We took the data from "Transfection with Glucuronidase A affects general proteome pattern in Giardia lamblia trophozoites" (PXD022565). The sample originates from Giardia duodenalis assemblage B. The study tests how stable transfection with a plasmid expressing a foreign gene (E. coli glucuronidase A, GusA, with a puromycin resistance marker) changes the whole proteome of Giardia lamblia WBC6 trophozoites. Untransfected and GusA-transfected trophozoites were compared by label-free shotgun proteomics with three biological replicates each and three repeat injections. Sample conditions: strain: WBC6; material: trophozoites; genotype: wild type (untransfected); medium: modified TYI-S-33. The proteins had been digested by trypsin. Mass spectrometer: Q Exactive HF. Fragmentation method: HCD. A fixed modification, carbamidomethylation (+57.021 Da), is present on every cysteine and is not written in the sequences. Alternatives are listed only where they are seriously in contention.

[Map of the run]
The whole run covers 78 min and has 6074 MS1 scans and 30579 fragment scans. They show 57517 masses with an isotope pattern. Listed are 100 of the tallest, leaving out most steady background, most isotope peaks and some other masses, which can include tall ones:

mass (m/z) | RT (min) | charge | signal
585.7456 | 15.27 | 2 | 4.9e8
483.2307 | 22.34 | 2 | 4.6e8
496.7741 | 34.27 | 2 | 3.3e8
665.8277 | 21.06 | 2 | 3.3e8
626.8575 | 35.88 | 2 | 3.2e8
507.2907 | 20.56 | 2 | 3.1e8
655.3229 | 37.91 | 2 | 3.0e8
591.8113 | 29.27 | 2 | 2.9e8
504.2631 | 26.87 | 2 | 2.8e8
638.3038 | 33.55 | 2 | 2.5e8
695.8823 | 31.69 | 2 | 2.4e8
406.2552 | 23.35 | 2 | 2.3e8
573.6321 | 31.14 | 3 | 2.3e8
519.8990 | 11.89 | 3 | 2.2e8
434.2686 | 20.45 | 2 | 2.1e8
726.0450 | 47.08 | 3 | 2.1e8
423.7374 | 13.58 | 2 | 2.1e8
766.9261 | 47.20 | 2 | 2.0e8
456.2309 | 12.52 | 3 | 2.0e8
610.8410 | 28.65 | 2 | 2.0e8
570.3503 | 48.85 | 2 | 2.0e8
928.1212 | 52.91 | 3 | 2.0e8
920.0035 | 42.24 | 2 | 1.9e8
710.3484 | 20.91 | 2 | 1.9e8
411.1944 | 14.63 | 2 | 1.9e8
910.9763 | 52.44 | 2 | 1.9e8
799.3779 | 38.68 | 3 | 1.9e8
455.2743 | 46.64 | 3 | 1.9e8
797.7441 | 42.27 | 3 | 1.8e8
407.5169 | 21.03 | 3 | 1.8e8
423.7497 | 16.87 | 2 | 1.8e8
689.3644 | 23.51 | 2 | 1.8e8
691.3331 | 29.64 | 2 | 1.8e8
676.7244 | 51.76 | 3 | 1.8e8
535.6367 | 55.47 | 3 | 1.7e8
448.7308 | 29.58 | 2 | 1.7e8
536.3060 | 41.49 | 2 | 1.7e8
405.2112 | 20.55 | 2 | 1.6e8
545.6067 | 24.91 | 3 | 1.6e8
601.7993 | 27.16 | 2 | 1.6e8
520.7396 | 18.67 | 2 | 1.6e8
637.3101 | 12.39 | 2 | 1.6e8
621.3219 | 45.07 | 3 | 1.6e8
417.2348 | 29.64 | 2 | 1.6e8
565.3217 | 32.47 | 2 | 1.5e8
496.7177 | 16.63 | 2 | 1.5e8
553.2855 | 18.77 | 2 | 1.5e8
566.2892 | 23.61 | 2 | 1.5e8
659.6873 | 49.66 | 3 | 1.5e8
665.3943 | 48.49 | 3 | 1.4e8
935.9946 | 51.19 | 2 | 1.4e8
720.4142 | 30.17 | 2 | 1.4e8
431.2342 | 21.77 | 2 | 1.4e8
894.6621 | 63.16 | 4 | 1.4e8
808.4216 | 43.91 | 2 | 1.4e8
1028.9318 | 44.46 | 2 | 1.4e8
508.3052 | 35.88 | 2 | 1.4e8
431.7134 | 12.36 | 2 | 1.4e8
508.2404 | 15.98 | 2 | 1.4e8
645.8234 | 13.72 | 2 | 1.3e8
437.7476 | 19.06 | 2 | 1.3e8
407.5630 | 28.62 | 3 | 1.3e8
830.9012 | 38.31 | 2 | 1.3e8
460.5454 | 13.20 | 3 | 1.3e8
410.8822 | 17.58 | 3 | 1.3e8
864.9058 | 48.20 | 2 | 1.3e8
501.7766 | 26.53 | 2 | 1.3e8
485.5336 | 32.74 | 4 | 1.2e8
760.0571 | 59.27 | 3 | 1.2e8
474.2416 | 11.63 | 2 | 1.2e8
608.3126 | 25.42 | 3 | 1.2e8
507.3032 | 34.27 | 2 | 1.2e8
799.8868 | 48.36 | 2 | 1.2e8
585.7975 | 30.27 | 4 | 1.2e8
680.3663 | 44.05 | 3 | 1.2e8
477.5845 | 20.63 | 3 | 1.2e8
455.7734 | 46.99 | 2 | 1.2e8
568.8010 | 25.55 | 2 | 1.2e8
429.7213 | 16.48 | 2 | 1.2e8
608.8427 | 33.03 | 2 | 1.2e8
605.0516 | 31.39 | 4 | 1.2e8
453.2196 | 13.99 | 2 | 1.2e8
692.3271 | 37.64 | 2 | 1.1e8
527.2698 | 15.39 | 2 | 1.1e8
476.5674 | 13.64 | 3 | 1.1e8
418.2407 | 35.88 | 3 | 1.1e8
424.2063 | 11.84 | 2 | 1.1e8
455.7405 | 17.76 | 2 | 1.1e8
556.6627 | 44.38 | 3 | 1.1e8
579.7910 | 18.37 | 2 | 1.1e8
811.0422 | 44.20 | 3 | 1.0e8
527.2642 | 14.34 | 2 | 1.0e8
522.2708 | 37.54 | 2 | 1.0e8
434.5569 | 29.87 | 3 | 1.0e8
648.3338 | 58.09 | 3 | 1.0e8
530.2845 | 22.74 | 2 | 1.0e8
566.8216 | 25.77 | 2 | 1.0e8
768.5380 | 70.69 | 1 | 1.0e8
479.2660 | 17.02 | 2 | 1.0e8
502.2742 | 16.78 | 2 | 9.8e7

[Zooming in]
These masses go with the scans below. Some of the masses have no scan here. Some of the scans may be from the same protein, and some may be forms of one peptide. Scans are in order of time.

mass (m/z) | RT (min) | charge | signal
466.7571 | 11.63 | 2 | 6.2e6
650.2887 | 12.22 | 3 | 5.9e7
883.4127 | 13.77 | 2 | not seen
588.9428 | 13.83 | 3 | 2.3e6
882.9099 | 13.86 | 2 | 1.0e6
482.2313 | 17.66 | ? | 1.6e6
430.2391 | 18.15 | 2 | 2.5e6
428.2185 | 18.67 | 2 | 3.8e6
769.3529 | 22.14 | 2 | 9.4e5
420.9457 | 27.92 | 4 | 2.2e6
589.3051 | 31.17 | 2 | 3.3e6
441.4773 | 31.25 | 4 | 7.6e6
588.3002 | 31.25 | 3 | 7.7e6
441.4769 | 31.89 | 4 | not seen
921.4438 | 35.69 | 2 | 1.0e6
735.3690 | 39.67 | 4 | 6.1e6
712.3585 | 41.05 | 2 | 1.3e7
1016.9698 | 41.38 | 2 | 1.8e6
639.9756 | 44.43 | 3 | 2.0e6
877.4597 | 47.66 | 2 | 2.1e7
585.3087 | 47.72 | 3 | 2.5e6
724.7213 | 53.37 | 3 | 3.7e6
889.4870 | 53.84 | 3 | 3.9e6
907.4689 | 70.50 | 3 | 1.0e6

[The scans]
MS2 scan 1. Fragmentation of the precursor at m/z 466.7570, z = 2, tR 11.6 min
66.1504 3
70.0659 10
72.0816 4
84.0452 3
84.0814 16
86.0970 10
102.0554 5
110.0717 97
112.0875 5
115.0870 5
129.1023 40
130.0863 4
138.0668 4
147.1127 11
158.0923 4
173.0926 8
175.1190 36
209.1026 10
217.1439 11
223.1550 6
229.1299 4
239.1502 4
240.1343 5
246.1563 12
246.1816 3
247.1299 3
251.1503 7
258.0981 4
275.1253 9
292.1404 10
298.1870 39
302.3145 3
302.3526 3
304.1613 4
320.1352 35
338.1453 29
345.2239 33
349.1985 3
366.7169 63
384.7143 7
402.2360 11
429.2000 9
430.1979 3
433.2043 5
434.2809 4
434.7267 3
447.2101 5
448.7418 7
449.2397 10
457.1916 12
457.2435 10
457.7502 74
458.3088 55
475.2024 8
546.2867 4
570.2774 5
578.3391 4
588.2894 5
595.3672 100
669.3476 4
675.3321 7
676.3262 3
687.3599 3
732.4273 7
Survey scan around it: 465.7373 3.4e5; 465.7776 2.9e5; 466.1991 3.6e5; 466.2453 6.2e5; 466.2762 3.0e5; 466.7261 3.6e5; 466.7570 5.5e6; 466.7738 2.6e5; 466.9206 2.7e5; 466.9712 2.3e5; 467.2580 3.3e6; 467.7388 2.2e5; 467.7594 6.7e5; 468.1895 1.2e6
Candidates, best first: {"EAHHIVAR": "confident, 99%"}
Assignments: 72.0816 = immonium V, 84.0452 = immonium E-H2O, 86.0970 = immonium L/I, 102.0554 = a1+, 110.0717 = immonium H, 112.0875 = immonium R-NH3, 158.0923 = y1-NH3+, 173.0926 = a2+, 175.1190 = y1+, 209.1026 = AH internal, 223.1550 = HI-CO internal, 229.1299 = y2-NH3+, 246.1563 = y2+, 247.1299 = HH-CO internal, 251.1503 = HI internal, 275.1253 = HH internal, 298.1870 = y5++, 320.1352 = b3-H2O+, 338.1453 = b3+, 345.2239 = y3+, 366.7169 = y6++, 402.2360 = y7++, 447.2101 = a4+, 457.1916 = b4-H2O+, 457.7502 = parent-H2O++, 458.3088 = y4+, 475.2024 = b4+, 570.2774 = b5-H2O+, 578.3391 = y5-NH3+, 588.2894 = b5+, 595.3672 = y5+, 669.3476 = b6-H2O+, 687.3599 = b6+, 732.4273 = y6+

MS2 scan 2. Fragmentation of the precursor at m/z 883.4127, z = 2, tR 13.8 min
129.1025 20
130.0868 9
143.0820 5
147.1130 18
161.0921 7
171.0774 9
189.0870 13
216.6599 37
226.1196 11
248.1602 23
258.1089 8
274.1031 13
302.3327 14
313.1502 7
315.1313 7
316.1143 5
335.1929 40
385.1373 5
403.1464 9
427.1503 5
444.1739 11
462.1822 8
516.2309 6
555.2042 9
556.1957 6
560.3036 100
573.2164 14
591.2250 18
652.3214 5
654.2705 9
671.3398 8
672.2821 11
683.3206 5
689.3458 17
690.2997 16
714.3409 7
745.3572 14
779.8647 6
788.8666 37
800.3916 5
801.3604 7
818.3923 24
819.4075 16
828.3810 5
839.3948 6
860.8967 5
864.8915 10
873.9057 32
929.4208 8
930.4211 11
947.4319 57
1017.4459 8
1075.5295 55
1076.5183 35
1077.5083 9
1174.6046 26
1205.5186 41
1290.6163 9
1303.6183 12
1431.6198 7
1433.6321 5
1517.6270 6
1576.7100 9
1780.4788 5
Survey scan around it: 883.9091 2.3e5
Candidates, best first: {"STSGEEVKEEEPQSTK at M+1": "confident, 99%"}
Assignments: 129.1025 = y1-H2O+, 130.0868 = y1-NH3+, 147.1130 = y1+, 161.0921 = a2+, 171.0774 = b2-H2O+, 189.0870 = b2+, 226.1196 = PQ internal, 248.1602 = y2+, 258.1089 = b3-H2O+, 274.1031 = SGE internal, 313.1502 = PQS internal, 315.1313 = b4-H2O+, 316.1143 = GEE internal, 335.1929 = y3+, 403.1464 = SGEE internal, 444.1739 = b5-H2O+, 462.1822 = b5+, 516.2309 = KEEE internal, 560.3036 = y5+, 573.2164 = b6-H2O+, 591.2250 = b6+, 652.3214 = y11++, 671.3398 = y6-H2O+, 672.2821 = b7-H2O+, 689.3458 = y6+, 690.2997 = b7+, 745.3572 = y13++, 779.8647 = y14-H2O++, 788.8666 = y14++, 801.3604 = b8-NH3+, 818.3923 = b8+, 839.3948 = y15++, 873.9057 = parent-H2O++, 929.4208 = b9-H2O+, 930.4211 = b9-H2O+ 13C, 947.4319 = b9+, 1075.5295 = y9+, 1174.6046 = y10+, 1205.5186 = b11+

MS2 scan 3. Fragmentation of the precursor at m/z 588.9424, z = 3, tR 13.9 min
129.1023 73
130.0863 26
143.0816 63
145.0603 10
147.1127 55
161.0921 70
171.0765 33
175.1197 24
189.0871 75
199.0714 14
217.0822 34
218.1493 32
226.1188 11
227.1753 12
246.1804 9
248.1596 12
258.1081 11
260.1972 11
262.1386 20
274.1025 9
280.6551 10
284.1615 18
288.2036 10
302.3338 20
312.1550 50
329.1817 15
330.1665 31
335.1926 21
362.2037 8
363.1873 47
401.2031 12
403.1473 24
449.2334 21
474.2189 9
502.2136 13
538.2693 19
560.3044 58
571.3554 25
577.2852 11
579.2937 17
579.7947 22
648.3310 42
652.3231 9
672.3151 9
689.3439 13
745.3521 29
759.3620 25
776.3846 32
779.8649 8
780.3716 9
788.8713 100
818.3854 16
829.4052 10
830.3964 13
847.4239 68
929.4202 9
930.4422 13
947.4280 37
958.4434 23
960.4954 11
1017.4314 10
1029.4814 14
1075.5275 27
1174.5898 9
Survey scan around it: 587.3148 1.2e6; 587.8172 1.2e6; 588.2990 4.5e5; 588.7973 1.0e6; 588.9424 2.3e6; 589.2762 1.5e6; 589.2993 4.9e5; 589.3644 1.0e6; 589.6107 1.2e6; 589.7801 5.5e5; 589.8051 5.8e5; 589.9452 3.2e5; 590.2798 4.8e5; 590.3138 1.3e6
Candidates, best first: {"STSGEEVKEEEPQSTK": "confident, 99%"}
Assignments: 129.1023 = y1-H2O+, 130.0863 = y1-NH3+, 145.0603 = SG internal, 147.1127 = y1+, 161.0921 = a2+, 171.0765 = b2-H2O+, 189.0871 = b2+, 226.1188 = PQ internal, 248.1596 = y2+, 258.1081 = b3-H2O+, 274.1025 = SGE internal, 280.6551 = y5++, 335.1926 = y3+, 403.1473 = SGEE internal, 474.2189 = b9++, 538.2693 = y9++, 560.3044 = y5+, 579.2937 = y10-NH3++, 579.7947 = y10-NH3++ 13C, 652.3231 = y11++, 672.3151 = y6-NH3+, 689.3439 = y6+, 745.3521 = y13++, 779.8649 = y14-H2O++, 780.3716 = y14-H2O++ 13C, 788.8713 = y14++, 818.3854 = b8+, 830.3964 = y15-H2O++, 929.4202 = b9-H2O+, 947.4280 = b9+, 1075.5275 = y9+, 1174.5898 = y10+
Probable co-eluting peptide: DTIAQAQSGTGK (2+), giving 217.0822 = b2+, 330.1665 = b3+, 362.2037 = y4+, 401.2031 = b4+, 449.2334 = y5+, 648.3310 = y7+, 776.3846 = y8+, 847.4239 = y9+

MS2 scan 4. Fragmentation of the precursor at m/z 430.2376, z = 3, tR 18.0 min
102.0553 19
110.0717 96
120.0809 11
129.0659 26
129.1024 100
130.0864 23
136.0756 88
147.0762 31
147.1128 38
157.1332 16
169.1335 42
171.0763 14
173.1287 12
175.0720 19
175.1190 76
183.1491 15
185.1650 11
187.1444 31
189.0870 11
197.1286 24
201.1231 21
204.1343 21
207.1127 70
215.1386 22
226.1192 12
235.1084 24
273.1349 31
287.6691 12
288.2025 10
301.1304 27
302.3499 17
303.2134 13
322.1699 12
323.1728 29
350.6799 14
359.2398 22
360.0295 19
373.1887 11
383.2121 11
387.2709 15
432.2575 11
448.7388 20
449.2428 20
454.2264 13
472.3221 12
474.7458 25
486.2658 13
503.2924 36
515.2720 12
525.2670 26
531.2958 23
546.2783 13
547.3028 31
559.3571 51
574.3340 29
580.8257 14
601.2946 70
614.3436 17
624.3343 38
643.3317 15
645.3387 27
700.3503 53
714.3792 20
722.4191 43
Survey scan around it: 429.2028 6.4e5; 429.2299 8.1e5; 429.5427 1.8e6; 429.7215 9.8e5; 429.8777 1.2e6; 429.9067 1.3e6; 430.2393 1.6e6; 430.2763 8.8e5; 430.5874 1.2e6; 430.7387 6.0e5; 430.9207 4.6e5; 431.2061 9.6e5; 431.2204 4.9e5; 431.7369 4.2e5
Candidates, best first: {"RLTDDLAAEKR at M+1": "confident, 99%"}
Assignments: 102.0553 = immonium E, 175.1190 = y1+, 287.6691 = y5++, 303.2134 = y2+, 432.2575 = y3+, 486.2658 = b4+, 503.2924 = y4+, 574.3340 = y5+, 601.2946 = b5+, 714.3792 = b6+

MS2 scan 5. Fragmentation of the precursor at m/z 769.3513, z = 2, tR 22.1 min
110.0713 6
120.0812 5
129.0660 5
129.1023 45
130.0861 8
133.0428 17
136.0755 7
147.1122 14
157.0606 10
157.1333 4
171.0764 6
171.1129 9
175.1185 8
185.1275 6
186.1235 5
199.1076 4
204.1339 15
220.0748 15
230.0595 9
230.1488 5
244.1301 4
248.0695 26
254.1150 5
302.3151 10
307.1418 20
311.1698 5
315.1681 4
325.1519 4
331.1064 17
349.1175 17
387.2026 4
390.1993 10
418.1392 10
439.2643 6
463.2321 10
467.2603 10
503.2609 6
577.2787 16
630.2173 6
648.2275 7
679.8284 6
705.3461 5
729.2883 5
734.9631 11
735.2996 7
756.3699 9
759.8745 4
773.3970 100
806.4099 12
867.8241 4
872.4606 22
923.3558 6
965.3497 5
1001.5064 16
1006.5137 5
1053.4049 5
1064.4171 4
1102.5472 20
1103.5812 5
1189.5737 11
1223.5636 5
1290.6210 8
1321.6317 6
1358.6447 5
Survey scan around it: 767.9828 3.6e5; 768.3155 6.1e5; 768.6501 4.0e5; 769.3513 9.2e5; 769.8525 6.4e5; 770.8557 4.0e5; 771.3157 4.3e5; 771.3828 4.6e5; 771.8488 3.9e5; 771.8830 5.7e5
Candidates, best first: {"CSTSTEVPVNGVCK": "confident, 99%"}
Assignments: 129.1023 = y1-H2O+, 130.0861 = y1-NH3+, 133.0428 = a1+, 147.1122 = y1+, 220.0748 = a2+, 230.0595 = b2-H2O+, 248.0695 = b2+, 307.1418 = y2+, 311.1698 = PVN internal, 331.1064 = b3-H2O+, 349.1175 = b3+, 387.2026 = y7++, 418.1392 = b4-H2O+, 463.2321 = y4+, 467.2603 = PVNGV internal, 577.2787 = y5+, 648.2275 = b6-H2O+, 756.3699 = y7-NH3+, 773.3970 = y7+, 872.4606 = y8+, 1001.5064 = y9+, 1102.5472 = y10+, 1189.5737 = y11+, 1290.6210 = y12+

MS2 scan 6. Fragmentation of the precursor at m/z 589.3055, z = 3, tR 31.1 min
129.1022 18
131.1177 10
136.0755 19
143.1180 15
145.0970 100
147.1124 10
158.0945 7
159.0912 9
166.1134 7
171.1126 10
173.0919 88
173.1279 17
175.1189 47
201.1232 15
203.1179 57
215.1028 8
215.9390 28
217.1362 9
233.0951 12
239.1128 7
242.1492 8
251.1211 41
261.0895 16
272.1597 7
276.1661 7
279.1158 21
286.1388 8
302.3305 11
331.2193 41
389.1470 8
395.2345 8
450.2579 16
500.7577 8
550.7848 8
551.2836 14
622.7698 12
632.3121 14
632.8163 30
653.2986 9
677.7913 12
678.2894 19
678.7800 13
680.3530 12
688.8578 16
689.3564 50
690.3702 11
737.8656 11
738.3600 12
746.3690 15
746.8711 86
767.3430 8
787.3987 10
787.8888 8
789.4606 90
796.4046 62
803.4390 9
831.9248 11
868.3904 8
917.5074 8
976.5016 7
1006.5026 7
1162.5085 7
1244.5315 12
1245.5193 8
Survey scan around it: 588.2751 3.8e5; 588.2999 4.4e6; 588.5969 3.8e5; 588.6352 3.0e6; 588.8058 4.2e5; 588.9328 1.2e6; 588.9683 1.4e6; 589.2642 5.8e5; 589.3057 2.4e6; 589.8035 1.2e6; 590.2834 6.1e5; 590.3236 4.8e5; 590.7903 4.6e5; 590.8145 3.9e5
Candidates, best first: {"TAVDLYTHTFAPDRR at M+3": "confident, 99%"}
Assignments: 136.0755 = immonium Y, 145.0970 = a2+, 158.0945 = y1-NH3+, 166.1134 = y2++, 173.0919 = b2+, 175.1189 = y1+, 272.1597 = b3+, 286.1388 = AVD internal, 331.2193 = y2+, 550.7848 = y9++, 551.2836 = y9++ 13C, 632.3121 = y10++, 632.8163 = y10++ 13C, 688.8578 = y11++, 689.3564 = y11++ 13C, 746.3690 = y12++, 746.8711 = y12++ 13C

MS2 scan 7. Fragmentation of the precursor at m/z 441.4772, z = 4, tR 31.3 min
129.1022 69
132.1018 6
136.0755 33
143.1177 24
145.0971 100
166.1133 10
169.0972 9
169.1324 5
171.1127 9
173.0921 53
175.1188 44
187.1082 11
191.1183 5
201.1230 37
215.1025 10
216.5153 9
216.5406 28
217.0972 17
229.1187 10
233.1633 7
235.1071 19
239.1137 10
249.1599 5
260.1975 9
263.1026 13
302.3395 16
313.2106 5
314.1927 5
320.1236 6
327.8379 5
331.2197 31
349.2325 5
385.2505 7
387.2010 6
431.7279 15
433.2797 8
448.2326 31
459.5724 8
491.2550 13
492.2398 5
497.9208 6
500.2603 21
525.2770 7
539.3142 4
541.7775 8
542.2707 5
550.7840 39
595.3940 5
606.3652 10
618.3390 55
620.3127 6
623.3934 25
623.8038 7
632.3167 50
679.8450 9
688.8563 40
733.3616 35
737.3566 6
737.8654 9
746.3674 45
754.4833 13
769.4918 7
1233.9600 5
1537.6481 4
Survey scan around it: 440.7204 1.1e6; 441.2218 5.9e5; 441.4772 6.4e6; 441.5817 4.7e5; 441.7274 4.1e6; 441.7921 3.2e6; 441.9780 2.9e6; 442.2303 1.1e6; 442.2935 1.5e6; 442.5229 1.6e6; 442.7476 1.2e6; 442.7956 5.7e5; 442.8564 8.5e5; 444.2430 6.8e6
Candidates, best first: {"TAVDLYTHTFAPDRR": "confident, 99%"}
Assignments: 136.0755 = immonium Y, 143.1177 = AV-CO internal, 145.0971 = a2+, 166.1133 = y2++, 169.0972 = AP internal, 171.1127 = AV internal, 173.0921 = b2+, 175.1188 = y1+, 187.1082 = VD-CO internal, 201.1230 = DL-CO internal, 215.1025 = VD internal, 229.1187 = DL internal, 239.1137 = TH internal, 313.2106 = y2-H2O+, 314.1927 = y2-NH3+, 331.2197 = y2+, 431.7279 = y7++, 459.5724 = y11+++, 491.2550 = y8-H2O++, 497.9208 = y12+++, 500.2603 = y8++, 541.7775 = y9-H2O++, 542.2707 = y9-NH3++, 550.7840 = y9++, 623.8038 = y10-NH3++, 632.3167 = y10++, 679.8450 = y11-H2O++, 688.8563 = y11++, 737.3566 = y12-H2O++, 737.8654 = y12-NH3++, 746.3674 = y12++

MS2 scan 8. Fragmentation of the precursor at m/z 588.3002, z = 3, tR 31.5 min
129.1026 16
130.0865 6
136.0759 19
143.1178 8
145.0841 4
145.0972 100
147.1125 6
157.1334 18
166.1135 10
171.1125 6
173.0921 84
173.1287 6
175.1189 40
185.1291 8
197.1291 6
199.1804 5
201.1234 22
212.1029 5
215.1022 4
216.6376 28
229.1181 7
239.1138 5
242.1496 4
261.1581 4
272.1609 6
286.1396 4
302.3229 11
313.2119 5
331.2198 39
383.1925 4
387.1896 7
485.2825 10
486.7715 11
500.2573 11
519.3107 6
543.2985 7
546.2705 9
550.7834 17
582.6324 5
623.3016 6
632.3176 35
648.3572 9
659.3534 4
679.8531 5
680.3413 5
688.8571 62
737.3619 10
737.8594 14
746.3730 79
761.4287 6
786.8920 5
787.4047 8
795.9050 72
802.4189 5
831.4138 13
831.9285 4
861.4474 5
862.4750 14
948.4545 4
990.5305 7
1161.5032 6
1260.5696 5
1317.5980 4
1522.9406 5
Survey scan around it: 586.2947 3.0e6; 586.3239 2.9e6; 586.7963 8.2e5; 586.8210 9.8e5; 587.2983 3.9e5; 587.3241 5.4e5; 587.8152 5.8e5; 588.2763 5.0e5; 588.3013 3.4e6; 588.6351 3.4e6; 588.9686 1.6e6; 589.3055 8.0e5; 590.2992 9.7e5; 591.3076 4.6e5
Same neutral mass as scan 7, at another charge and at about the same time. Shared peaks include scan 7's y1+, y2+, y2++, y8++, y9++, y10++, y11++ and y12++.
Candidates, best first: {"TAVDLYTHTFAPDRR": "confident, 99%"}
Assignments: 136.0759 = immonium Y, 143.1178 = AV-CO internal, 145.0972 = a2+, 166.1135 = y2++, 171.1125 = AV internal, 173.0921 = b2+, 175.1189 = y1+, 201.1234 = DL-CO internal, 215.1022 = VD internal, 229.1181 = DL internal, 239.1138 = TH internal, 272.1609 = b3+, 286.1396 = AVD internal, 313.2119 = y2-H2O+, 331.2198 = y2+, 387.1896 = b4+, 500.2573 = y8++, 543.2985 = y4+, 550.7834 = y9++, 632.3176 = y10++, 679.8531 = y11-H2O++, 680.3413 = y11-NH3++, 688.8571 = y11++, 737.3619 = y12-H2O++, 737.8594 = y12-NH3++, 746.3730 = y12++, 786.8920 = y13-H2O++, 795.9050 = y13++

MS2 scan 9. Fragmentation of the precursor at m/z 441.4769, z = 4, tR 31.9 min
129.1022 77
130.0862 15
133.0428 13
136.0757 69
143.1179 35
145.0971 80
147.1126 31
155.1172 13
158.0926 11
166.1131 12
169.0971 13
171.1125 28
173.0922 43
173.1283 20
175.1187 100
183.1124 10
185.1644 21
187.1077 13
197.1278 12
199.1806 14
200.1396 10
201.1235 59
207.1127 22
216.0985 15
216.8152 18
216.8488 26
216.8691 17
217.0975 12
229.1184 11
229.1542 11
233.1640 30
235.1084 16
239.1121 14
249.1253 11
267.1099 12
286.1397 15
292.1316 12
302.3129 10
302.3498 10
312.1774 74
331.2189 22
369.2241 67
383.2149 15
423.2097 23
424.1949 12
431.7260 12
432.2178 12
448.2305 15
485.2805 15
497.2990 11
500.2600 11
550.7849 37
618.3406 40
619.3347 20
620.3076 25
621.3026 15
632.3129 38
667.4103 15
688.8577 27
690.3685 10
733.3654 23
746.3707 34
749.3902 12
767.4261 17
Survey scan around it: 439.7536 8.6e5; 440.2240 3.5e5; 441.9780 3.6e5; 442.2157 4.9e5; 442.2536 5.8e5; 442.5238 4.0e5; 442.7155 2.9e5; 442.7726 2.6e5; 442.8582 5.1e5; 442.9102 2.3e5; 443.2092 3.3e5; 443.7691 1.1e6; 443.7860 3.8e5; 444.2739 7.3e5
The same neutral mass as scan 8, at another charge and at about the same time. Recurring here: that scan's y1+, y2+, y2++, y8++, y9++, y10++, y11++ and y12++.
Candidates, best first: {"TAVDLYTHTFAPDRR": "confident, 99%"}
Assignments: 136.0757 = immonium Y, 145.0971 = a2+, 158.0926 = y1-NH3+, 166.1131 = y2++, 173.0922 = b2+, 175.1187 = y1+, 286.1397 = AVD internal, 331.2189 = y2+, 431.7260 = y7++, 500.2600 = y8++, 550.7849 = y9++, 632.3129 = y10++, 688.8577 = y11++, 746.3707 = y12++

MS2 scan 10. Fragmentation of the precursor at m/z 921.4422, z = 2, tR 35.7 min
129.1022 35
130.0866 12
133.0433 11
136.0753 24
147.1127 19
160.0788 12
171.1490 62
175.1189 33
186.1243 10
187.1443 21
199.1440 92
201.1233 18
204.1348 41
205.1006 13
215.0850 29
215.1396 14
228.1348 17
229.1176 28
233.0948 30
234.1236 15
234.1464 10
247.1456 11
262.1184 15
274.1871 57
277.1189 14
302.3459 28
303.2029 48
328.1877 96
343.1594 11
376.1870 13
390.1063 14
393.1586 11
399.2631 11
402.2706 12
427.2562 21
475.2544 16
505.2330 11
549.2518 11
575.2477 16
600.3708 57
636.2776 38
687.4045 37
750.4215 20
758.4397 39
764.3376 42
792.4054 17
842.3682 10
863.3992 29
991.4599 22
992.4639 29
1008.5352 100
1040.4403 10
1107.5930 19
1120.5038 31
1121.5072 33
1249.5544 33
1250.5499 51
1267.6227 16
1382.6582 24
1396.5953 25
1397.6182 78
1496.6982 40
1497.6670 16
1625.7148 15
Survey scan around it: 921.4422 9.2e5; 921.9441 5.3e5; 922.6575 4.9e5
Candidates, best first: {"MTINDCVSYASPTVVGK": "confident, 99%"}
Assignments: 129.1022 = y1-H2O+, 130.0866 = y1-NH3+, 133.0433 = immonium C(cam), 136.0753 = immonium Y, 147.1127 = y1+, 186.1243 = y2-H2O+, 204.1348 = y2+, 205.1006 = a2+, 215.0850 = b2-H2O+, 233.0948 = b2+, 303.2029 = y3+, 343.1594 = IND internal, 390.1063 = NDC internal, 402.2706 = y4+, 575.2477 = b5+, 600.3708 = y6+, 687.4045 = y7+, 758.4397 = y8+, 1008.5352 = y10+, 1107.5930 = y11+, 1267.6227 = y12+, 1382.6582 = y13+, 1496.6982 = y14+

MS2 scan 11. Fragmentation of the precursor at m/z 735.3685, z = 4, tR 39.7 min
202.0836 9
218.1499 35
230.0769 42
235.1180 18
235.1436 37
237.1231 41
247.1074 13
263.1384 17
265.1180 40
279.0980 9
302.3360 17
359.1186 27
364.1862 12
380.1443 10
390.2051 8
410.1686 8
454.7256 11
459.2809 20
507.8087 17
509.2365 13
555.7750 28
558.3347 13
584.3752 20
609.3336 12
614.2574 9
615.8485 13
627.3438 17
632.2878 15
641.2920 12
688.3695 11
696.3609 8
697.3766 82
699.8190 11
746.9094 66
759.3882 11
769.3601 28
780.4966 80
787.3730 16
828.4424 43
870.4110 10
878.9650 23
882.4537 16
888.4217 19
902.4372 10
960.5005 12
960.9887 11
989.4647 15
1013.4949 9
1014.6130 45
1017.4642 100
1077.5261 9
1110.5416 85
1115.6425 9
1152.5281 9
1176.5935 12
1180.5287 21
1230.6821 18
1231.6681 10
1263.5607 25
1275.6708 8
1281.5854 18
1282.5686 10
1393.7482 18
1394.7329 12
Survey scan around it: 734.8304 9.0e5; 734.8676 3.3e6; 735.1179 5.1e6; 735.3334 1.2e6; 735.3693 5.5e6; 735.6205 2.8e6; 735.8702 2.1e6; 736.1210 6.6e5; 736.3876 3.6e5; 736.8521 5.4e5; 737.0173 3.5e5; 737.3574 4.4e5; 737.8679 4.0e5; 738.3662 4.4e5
Candidates, best first: {"LLRDECTEYTYVYDTPHPVGPLVAK at M+2": "confident, 99%"}
Assignments: 218.1499 = y2+, 235.1180 = PH internal, 235.1436 = YV-CO internal, 237.1231 = YT-CO internal, 247.1074 = YT-H2O internal, 263.1384 = YV internal, 265.1180 = YT internal, 279.0980 = YD internal, 364.1862 = TYV internal, 380.1443 = YDT internal, 459.2809 = y9++, 507.8087 = y10++, 509.2365 = b8++, 558.3347 = y11++, 584.3752 = y6+, 609.3336 = b5-H2O+, 615.8485 = y12++, 627.3438 = b5+, 632.2878 = b10-H2O++, 641.2920 = b10++, 688.3695 = y13-H2O++, 697.3766 = y13++, 746.9094 = y14++, 769.3601 = b6-H2O+, 780.4966 = y8+, 787.3730 = b6+, 828.4424 = y15++, 870.4110 = b7-H2O+, 878.9650 = y16++, 888.4217 = b7+, 960.5005 = y17++, 989.4647 = a8+, 1014.6130 = y10+, 1017.4642 = b8+, 1152.5281 = a9+, 1180.5287 = b9+, 1230.6821 = y12+, 1263.5607 = b10-H2O+, 1281.5854 = b10+, 1393.7482 = y13+

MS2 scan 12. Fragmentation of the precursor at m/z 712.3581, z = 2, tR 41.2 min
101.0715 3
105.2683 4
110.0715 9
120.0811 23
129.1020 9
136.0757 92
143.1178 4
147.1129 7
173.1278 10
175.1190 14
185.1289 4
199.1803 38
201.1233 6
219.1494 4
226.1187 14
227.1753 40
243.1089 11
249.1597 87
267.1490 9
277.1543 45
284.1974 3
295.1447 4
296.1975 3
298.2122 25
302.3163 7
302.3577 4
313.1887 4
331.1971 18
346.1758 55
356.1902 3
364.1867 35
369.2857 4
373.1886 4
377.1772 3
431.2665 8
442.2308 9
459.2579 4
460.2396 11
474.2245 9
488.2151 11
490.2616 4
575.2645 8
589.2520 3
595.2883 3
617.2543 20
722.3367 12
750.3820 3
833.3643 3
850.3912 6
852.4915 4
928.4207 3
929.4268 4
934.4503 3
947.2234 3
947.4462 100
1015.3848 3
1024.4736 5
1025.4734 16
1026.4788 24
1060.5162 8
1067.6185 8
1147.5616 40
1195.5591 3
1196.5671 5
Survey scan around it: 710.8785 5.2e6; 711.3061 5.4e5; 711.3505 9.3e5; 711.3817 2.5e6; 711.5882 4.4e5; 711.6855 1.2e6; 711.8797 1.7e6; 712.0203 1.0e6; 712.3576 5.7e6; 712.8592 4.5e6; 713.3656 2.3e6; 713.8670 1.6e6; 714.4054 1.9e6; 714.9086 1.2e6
Candidates, best first: {"YLSLPQFDEPSK": "confident, 99%"}
Assignments: 101.0715 = immonium Q, 120.0811 = immonium F, 129.1020 = y1-H2O+, 136.0757 = immonium Y, 147.1129 = y1+, 173.1278 = LS-CO internal, 201.1233 = LS internal, 226.1187 = PQ internal, 249.1597 = a2+, 277.1543 = b2+, 313.1887 = y3-H2O+, 331.1971 = y3+, 346.1758 = b3-H2O+, 364.1867 = b3+, 373.1886 = PQF internal, 442.2308 = y4-H2O+, 459.2579 = b4-H2O+, 460.2396 = y4+, 474.2245 = y8++, 488.2151 = PQFD internal, 575.2645 = y5+, 617.2543 = PQFDE internal, 722.3367 = y6+, 833.3643 = y7-NH3+, 850.3912 = y7+, 929.4268 = y8-H2O+, 947.4462 = y8+, 1147.5616 = y10+

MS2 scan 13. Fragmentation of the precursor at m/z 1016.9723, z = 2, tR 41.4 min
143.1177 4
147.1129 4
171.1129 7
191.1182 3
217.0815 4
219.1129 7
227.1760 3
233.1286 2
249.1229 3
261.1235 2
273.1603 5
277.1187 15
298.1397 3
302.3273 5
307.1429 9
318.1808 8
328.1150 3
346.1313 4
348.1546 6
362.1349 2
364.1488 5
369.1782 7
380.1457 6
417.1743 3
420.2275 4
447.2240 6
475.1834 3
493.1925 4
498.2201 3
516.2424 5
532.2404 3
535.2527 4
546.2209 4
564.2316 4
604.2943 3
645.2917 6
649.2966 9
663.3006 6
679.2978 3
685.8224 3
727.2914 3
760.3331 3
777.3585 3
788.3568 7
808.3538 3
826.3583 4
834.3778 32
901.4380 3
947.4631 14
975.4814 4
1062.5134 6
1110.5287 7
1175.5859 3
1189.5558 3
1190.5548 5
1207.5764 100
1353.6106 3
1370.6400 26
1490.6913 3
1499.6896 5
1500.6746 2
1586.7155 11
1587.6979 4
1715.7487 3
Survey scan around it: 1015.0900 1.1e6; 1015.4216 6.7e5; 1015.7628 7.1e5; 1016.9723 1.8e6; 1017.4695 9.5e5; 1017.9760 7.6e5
Candidates, best first: {"VAFESEYPYLGQNDLCK": "confident, 99%"}
Source protein: Cathepsin L (QR46_0731, A0A132NZ08)
Assignments: 143.1177 = a2+, 147.1129 = y1+, 171.1129 = b2+, 191.1182 = AF-CO internal, 217.0815 = ES internal, 219.1129 = AF internal, 233.1286 = YP-CO internal, 249.1229 = FE-CO internal, 261.1235 = YP internal, 277.1187 = FE internal, 307.1429 = y2+, 318.1808 = b3+, 348.1546 = AFE internal, 362.1349 = SEY-H2O internal, 364.1488 = FES internal, 380.1457 = SEY internal, 420.2275 = y3+, 447.2240 = b4+, 493.1925 = FESE internal, 516.2424 = b5-H2O+, 535.2527 = y4+, 604.2943 = y10++, 645.2917 = b6-H2O+, 649.2966 = y5+, 663.3006 = b6+, 685.8224 = y11++, 760.3331 = y6-NH3+, 777.3585 = y6+, 808.3538 = b7-H2O+, 826.3583 = b7+, 834.3778 = y7+, 947.4631 = y8+, 1110.5287 = y9+, 1189.5558 = y10-H2O+, 1190.5548 = y10-NH3+, 1207.5764 = y10+, 1353.6106 = y11-NH3+, 1370.6400 = y11+, 1499.6896 = y12+, 1586.7155 = y13+, 1715.7487 = y14+

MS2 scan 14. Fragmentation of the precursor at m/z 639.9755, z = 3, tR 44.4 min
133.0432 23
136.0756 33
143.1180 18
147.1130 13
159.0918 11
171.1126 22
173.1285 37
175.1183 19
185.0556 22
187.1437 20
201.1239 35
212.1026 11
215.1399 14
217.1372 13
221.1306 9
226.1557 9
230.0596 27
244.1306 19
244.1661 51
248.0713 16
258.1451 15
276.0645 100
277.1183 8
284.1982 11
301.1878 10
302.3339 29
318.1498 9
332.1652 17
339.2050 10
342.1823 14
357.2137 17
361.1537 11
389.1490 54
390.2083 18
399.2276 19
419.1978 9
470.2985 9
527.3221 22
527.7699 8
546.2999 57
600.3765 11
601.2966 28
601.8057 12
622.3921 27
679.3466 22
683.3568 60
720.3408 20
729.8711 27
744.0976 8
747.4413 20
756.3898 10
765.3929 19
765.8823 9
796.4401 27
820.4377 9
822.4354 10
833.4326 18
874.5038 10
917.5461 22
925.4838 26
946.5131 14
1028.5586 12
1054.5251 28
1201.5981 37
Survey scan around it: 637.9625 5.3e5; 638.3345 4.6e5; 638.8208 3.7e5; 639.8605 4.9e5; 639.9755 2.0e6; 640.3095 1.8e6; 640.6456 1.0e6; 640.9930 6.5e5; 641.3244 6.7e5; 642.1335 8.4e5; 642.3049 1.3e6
Candidates, best first: {"CDLATGVFEEIHGVSQR": "confident, 99%"}
Assignments: 133.0432 = a1+, 175.1183 = y1+, 244.1306 = GVS internal, 248.0713 = a2+, 258.1451 = TGV internal, 276.0645 = b2+, 277.1183 = FE internal, 342.1823 = y6++, 361.1537 = a3+, 389.1490 = b3+, 390.2083 = y3+, 527.7699 = y9++, 546.2999 = y5+, 601.2966 = y10++, 679.3466 = y12++, 683.3568 = y6+, 729.8711 = y13++, 756.3898 = y14-H2O++, 765.3929 = y14++, 796.4401 = y7+, 925.4838 = y8+, 1054.5251 = y9+, 1201.5981 = y10+

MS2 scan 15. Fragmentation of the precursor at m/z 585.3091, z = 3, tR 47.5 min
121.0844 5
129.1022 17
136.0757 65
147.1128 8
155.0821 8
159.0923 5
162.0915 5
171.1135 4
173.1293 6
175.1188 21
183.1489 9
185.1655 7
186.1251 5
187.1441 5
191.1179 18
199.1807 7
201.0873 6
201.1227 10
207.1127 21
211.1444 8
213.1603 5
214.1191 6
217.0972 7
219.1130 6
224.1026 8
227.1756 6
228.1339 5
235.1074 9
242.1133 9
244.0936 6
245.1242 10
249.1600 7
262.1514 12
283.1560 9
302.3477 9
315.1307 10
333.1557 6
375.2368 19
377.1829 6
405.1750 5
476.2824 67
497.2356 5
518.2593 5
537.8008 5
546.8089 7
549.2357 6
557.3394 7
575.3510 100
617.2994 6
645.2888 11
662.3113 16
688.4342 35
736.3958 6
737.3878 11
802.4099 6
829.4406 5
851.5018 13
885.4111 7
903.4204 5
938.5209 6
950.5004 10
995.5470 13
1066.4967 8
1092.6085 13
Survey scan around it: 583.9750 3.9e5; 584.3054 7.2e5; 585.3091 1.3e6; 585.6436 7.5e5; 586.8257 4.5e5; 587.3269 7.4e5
Candidates, best first: {"FSAENLPGSYIVTLSR": "confident, 99%"}
Assignments: 136.0757 = immonium Y, 155.0821 = PG internal, 173.1293 = VT-CO internal, 175.1188 = y1+, 183.1489 = LP-CO internal, 185.1655 = IV-CO internal, 201.0873 = AE internal, 201.1227 = VT internal, 207.1127 = a2+, 211.1444 = LP internal, 213.1603 = IV internal, 217.0972 = b2-H2O+, 224.1026 = PGS-H2O internal, 228.1339 = NL internal, 235.1074 = b2+, 242.1133 = PGS internal, 244.0936 = EN internal, 245.1242 = y2-NH3+, 262.1514 = y2+, 315.1307 = AEN internal, 375.2368 = y3+, 405.1750 = PGSY internal, 476.2824 = y4+, 518.2593 = PGSYI internal, 537.8008 = y10-H2O++, 546.8089 = y10++, 549.2357 = b5+, 557.3394 = y5-H2O+, 575.3510 = y5+, 645.2888 = b6-NH3+, 662.3113 = b6+, 688.4342 = y6+, 851.5018 = y7+, 885.4111 = b9-H2O+, 903.4204 = b9+, 938.5209 = y8+, 995.5470 = y9+, 1066.4967 = b10+, 1092.6085 = y10+

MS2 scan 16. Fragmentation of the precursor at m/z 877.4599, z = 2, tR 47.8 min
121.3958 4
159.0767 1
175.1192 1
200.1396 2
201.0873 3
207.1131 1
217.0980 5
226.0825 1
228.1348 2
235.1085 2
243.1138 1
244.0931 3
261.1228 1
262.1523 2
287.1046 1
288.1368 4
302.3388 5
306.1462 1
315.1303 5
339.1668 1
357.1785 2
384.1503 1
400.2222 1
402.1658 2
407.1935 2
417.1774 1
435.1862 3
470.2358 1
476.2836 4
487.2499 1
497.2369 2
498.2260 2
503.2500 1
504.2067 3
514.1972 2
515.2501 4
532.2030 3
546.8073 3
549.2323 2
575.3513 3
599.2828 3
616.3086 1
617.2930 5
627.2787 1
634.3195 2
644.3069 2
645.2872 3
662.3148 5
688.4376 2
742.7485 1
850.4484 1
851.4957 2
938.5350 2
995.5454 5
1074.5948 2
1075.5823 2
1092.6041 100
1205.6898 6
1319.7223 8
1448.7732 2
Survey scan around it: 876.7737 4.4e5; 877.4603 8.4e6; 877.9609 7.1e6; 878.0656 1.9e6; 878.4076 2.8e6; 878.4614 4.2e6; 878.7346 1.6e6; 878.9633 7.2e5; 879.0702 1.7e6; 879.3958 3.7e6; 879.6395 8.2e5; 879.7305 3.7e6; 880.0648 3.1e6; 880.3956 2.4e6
The same neutral mass as scan 15, at another charge and at about the same time. The peaks in common include scan 15's y4+, y5+, y6+, y7+, y8+, y9+, y10+ and y10++.
Candidates, best first: {"FSAENLPGSYIVTLSR": "confident, 99%"}
Assignments: 159.0767 = SA internal, 175.1192 = y1+, 200.1396 = NL-CO internal, 201.0873 = AE internal, 207.1131 = a2+, 217.0980 = b2-H2O+, 226.0825 = EN-H2O internal, 228.1348 = NL internal, 235.1085 = b2+, 244.0931 = EN internal, 262.1523 = y2+, 288.1368 = b3-H2O+, 306.1462 = b3+, 315.1303 = AEN internal, 339.1668 = ENL-H2O internal, 357.1785 = ENL internal, 402.1658 = SAEN internal, 407.1935 = a4+, 417.1774 = b4-H2O+, 435.1862 = b4+, 476.2836 = y4+, 532.2030 = b5-NH3+, 546.8073 = y10++, 549.2323 = b5+, 575.3513 = y5+, 634.3195 = a6+, 644.3069 = b6-H2O+, 645.2872 = b6-NH3+, 662.3148 = b6+, 688.4376 = y6+, 851.4957 = y7+, 938.5350 = y8+, 995.5454 = y9+, 1074.5948 = y10-H2O+, 1075.5823 = y10-NH3+, 1092.6041 = y10+, 1205.6898 = y11+, 1319.7223 = y12+, 1448.7732 = y13+

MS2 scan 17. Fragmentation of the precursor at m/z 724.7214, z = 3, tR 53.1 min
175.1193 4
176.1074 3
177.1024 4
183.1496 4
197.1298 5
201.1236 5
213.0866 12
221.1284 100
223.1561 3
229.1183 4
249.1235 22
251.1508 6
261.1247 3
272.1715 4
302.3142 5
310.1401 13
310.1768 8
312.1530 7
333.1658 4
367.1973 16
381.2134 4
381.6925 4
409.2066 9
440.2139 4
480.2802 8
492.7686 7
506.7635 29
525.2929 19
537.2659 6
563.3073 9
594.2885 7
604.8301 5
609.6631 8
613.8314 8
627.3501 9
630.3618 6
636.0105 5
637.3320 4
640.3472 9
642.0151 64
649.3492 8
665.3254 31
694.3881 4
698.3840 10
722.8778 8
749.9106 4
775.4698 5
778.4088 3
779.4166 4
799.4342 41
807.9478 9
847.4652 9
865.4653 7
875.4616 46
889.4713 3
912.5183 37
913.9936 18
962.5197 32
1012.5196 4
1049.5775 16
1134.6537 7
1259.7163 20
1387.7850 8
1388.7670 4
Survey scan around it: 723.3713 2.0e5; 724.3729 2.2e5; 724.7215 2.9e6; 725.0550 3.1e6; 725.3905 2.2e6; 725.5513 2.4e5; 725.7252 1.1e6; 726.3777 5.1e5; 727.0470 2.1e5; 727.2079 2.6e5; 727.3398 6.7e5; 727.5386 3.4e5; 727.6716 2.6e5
Candidates, best first: {"TFPPDVQGAPIHLTAFLGYK": "confident, 99%"}
Assignments: 213.0866 = PD internal, 221.1284 = a2+, 223.1561 = IH-CO internal, 249.1235 = b2+, 251.1508 = IH internal, 310.1401 = PPD internal, 310.1768 = y2+, 312.1530 = PDV internal, 367.1973 = y3+, 409.2066 = PPDV internal, 440.2139 = PDVQ internal, 480.2802 = y4+, 525.2929 = y9++, 537.2659 = PPDVQ internal, 594.2885 = PPDVQG internal, 609.6631 = y17+++, 627.3501 = y5+, 630.3618 = y11++, 642.0151 = y18+++, 694.3881 = y13++, 698.3840 = y6+, 749.9106 = y14-NH3++, 799.4342 = y7+, 807.9478 = y15++, 865.4653 = y16++, 912.5183 = y8+, 913.9936 = y17++, 962.5197 = y18++, 1049.5775 = y9+, 1259.7163 = y11+, 1387.7850 = y13+

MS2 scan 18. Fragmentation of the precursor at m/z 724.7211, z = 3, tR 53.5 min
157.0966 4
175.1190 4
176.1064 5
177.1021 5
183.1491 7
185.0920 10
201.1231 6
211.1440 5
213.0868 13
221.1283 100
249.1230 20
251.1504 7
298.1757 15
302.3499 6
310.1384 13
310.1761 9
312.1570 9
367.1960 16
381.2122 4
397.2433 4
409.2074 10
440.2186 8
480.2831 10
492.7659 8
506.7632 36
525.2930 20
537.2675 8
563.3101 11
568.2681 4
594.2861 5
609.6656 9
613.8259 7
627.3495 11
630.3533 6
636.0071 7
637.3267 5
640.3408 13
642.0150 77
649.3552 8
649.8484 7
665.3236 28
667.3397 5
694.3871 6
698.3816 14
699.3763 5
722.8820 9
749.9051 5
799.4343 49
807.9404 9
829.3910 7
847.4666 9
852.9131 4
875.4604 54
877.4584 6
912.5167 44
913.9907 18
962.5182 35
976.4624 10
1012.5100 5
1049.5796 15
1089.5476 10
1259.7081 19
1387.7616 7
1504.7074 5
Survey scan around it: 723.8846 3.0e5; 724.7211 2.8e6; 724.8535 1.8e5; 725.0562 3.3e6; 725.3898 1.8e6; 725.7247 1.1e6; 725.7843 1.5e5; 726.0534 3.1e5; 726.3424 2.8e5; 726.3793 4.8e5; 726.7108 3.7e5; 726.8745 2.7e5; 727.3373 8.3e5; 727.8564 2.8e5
Same precursor as scan 17 and at about the same time. Shared peaks include that scan's y11++, y13+, y13++, y15++, y17++, y17+++, y18++ and y18+++.
Candidates, best first: {"TFPPDVQGAPIHLTAFLGYK": "confident, 99%"}
Assignments: 183.1491 = PI-CO internal, 185.0920 = PD-CO internal, 211.1440 = PI internal, 213.0868 = PD internal, 221.1283 = a2+, 249.1230 = b2+, 251.1504 = IH internal, 310.1384 = PPD internal, 310.1761 = y2+, 312.1570 = PDV internal, 367.1960 = y3+, 409.2074 = PPDV internal, 480.2831 = y4+, 525.2930 = y9++, 537.2675 = PPDVQ internal, 568.2681 = PDVQGA internal, 594.2861 = PPDVQG internal, 609.6656 = y17+++, 627.3495 = y5+, 630.3533 = y11++, 642.0150 = y18+++, 694.3871 = y13++, 698.3816 = y6+, 749.9051 = y14-NH3++, 799.4343 = y7+, 807.9404 = y15++, 912.5167 = y8+, 913.9907 = y17++, 962.5182 = y18++, 1049.5796 = y9+, 1259.7081 = y11+, 1387.7616 = y13+

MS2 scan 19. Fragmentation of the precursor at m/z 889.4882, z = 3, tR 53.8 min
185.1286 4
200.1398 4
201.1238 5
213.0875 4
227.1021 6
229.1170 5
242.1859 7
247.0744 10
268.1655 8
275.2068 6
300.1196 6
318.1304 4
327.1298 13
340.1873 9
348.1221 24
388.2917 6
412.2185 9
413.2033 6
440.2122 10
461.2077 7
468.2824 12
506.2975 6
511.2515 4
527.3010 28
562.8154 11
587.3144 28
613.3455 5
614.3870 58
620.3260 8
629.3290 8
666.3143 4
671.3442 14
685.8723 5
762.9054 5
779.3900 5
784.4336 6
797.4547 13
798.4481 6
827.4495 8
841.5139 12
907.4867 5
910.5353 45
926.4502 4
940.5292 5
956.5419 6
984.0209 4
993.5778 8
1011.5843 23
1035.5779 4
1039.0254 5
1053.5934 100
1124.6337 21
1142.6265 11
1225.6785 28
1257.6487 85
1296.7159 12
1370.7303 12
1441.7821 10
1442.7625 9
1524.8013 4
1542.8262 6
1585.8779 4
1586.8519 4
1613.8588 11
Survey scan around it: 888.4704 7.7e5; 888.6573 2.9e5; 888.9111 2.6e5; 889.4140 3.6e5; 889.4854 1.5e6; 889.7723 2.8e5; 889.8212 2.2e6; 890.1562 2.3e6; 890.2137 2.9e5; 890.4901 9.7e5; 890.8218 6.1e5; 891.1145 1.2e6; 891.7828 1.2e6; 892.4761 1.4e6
Candidates, best first: {"(+42.01)-SSTLRPLLTMDLATAPDNIPELKK": "confident, 99%"}
Assignments: 185.1286 = LA internal, 201.1238 = DL-CO internal, 213.0875 = PD internal, 227.1021 = PE internal, 229.1170 = DL internal, 242.1859 = LK internal, 247.0744 = MD internal, 275.2068 = y2+, 300.1196 = b3-H2O+, 318.1304 = b3+, 327.1298 = PDN internal, 340.1873 = IPE internal, 348.1221 = TMD internal, 388.2917 = y3+, 413.2033 = b4-H2O+, 440.2122 = PDNI internal, 461.2077 = LTMD internal, 468.2824 = PELK internal, 506.2975 = b9++, 527.3010 = y9++, 562.8154 = y10++, 587.3144 = b5+, 613.3455 = y11++, 614.3870 = y5+, 620.3260 = b11-H2O++, 629.3290 = b11++, 666.3143 = PDNIPE internal, 671.3442 = PLLTMD internal, 685.8723 = b12++, 797.4547 = b7+, 841.5139 = y7+, 910.5353 = b8+, 956.5419 = y8+, 993.5778 = b9-H2O+, 1011.5843 = b9+, 1035.5779 = y9-H2O+, 1053.5934 = y9+, 1124.6337 = y10+, 1142.6265 = b10+, 1225.6785 = y11+, 1257.6487 = b11+, 1296.7159 = y12+, 1370.7303 = b12+, 1441.7821 = b13+, 1542.8262 = b14+, 1613.8588 = b15+

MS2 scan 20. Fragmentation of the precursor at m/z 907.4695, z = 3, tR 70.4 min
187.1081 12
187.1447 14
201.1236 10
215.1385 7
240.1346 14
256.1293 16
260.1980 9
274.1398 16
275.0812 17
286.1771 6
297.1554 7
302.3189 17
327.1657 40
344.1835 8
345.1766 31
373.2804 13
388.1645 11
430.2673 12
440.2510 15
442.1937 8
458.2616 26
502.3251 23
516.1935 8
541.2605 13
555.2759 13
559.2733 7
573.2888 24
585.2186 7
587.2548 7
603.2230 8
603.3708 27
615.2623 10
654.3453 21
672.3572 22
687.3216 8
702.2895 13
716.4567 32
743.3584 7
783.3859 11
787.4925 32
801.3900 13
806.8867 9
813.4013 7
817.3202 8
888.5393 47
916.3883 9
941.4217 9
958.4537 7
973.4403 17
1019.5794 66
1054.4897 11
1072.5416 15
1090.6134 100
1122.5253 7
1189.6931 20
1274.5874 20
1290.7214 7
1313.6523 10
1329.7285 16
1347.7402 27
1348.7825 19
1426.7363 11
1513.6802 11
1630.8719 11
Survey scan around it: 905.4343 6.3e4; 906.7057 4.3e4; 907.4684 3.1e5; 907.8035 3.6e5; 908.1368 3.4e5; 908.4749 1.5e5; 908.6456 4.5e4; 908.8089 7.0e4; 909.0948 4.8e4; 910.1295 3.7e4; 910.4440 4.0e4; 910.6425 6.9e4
Candidates, best first: {"TATAIDVEGDVSDVGTVAMTALTELIK": "confident, 99%"}
Assignments: 187.1081 = VS internal, 187.1447 = y3++, 201.1236 = TV internal, 215.1385 = LT internal, 256.1293 = b3-H2O+, 260.1980 = y2+, 274.1398 = b3+, 286.1771 = TAI internal, 327.1657 = b4-H2O+, 344.1835 = LTE internal, 345.1766 = b4+, 373.2804 = y3+, 430.2673 = a5+, 440.2510 = b5-H2O+, 458.2616 = b5+, 502.3251 = y4+, 555.2759 = b6-H2O+, 573.2888 = b6+, 603.3708 = y5+, 654.3453 = b7-H2O+, 672.3572 = b7+, 716.4567 = y6+, 783.3859 = b8-H2O+, 787.4925 = y7+, 801.3900 = b8+, 888.5393 = y8+, 973.4403 = b10+, 1019.5794 = y9+, 1090.6134 = y10+, 1189.6931 = y11+, 1274.5874 = b13+, 1290.7214 = y12+, 1329.7285 = y13-H2O+, 1347.7402 = y13+, 1630.8719 = y16-H2O+

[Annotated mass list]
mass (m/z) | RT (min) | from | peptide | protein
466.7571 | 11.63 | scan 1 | EAHHIVAR | -
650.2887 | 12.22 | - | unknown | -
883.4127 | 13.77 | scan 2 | STSGEEVKEEEPQSTK at M+1 | -
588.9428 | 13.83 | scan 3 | STSGEEVKEEEPQSTK | -
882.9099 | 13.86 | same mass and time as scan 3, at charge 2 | STSGEEVKEEEPQSTK | -
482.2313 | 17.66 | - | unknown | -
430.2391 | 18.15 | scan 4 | RLTDDLAAEKR at M+1 | -
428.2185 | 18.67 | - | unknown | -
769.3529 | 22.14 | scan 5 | CSTSTEVPVNGVCK | -
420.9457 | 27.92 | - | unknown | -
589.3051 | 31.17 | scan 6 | TAVDLYTHTFAPDRR at M+3 | -
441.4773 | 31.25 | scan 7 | TAVDLYTHTFAPDRR | -
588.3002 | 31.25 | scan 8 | TAVDLYTHTFAPDRR | -
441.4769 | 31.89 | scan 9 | TAVDLYTHTFAPDRR | -
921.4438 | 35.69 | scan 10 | MTINDCVSYASPTVVGK | -
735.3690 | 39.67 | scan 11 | LLRDECTEYTYVYDTPHPVGPLVAK at M+2 | -
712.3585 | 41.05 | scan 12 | YLSLPQFDEPSK | -
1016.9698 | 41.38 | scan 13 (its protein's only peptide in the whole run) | VAFESEYPYLGQNDLCK | Cathepsin L (A0A132NZ08) (rests on one peptide)
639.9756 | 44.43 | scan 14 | CDLATGVFEEIHGVSQR | -
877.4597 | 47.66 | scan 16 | FSAENLPGSYIVTLSR | -
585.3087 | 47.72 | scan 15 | FSAENLPGSYIVTLSR | -
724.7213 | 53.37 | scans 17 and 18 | TFPPDVQGAPIHLTAFLGYK | -
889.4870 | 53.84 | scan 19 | (+42.01)-SSTLRPLLTMDLATAPDNIPELKK | -
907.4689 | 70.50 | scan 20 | TATAIDVEGDVSDVGTVAMTALTELIK | -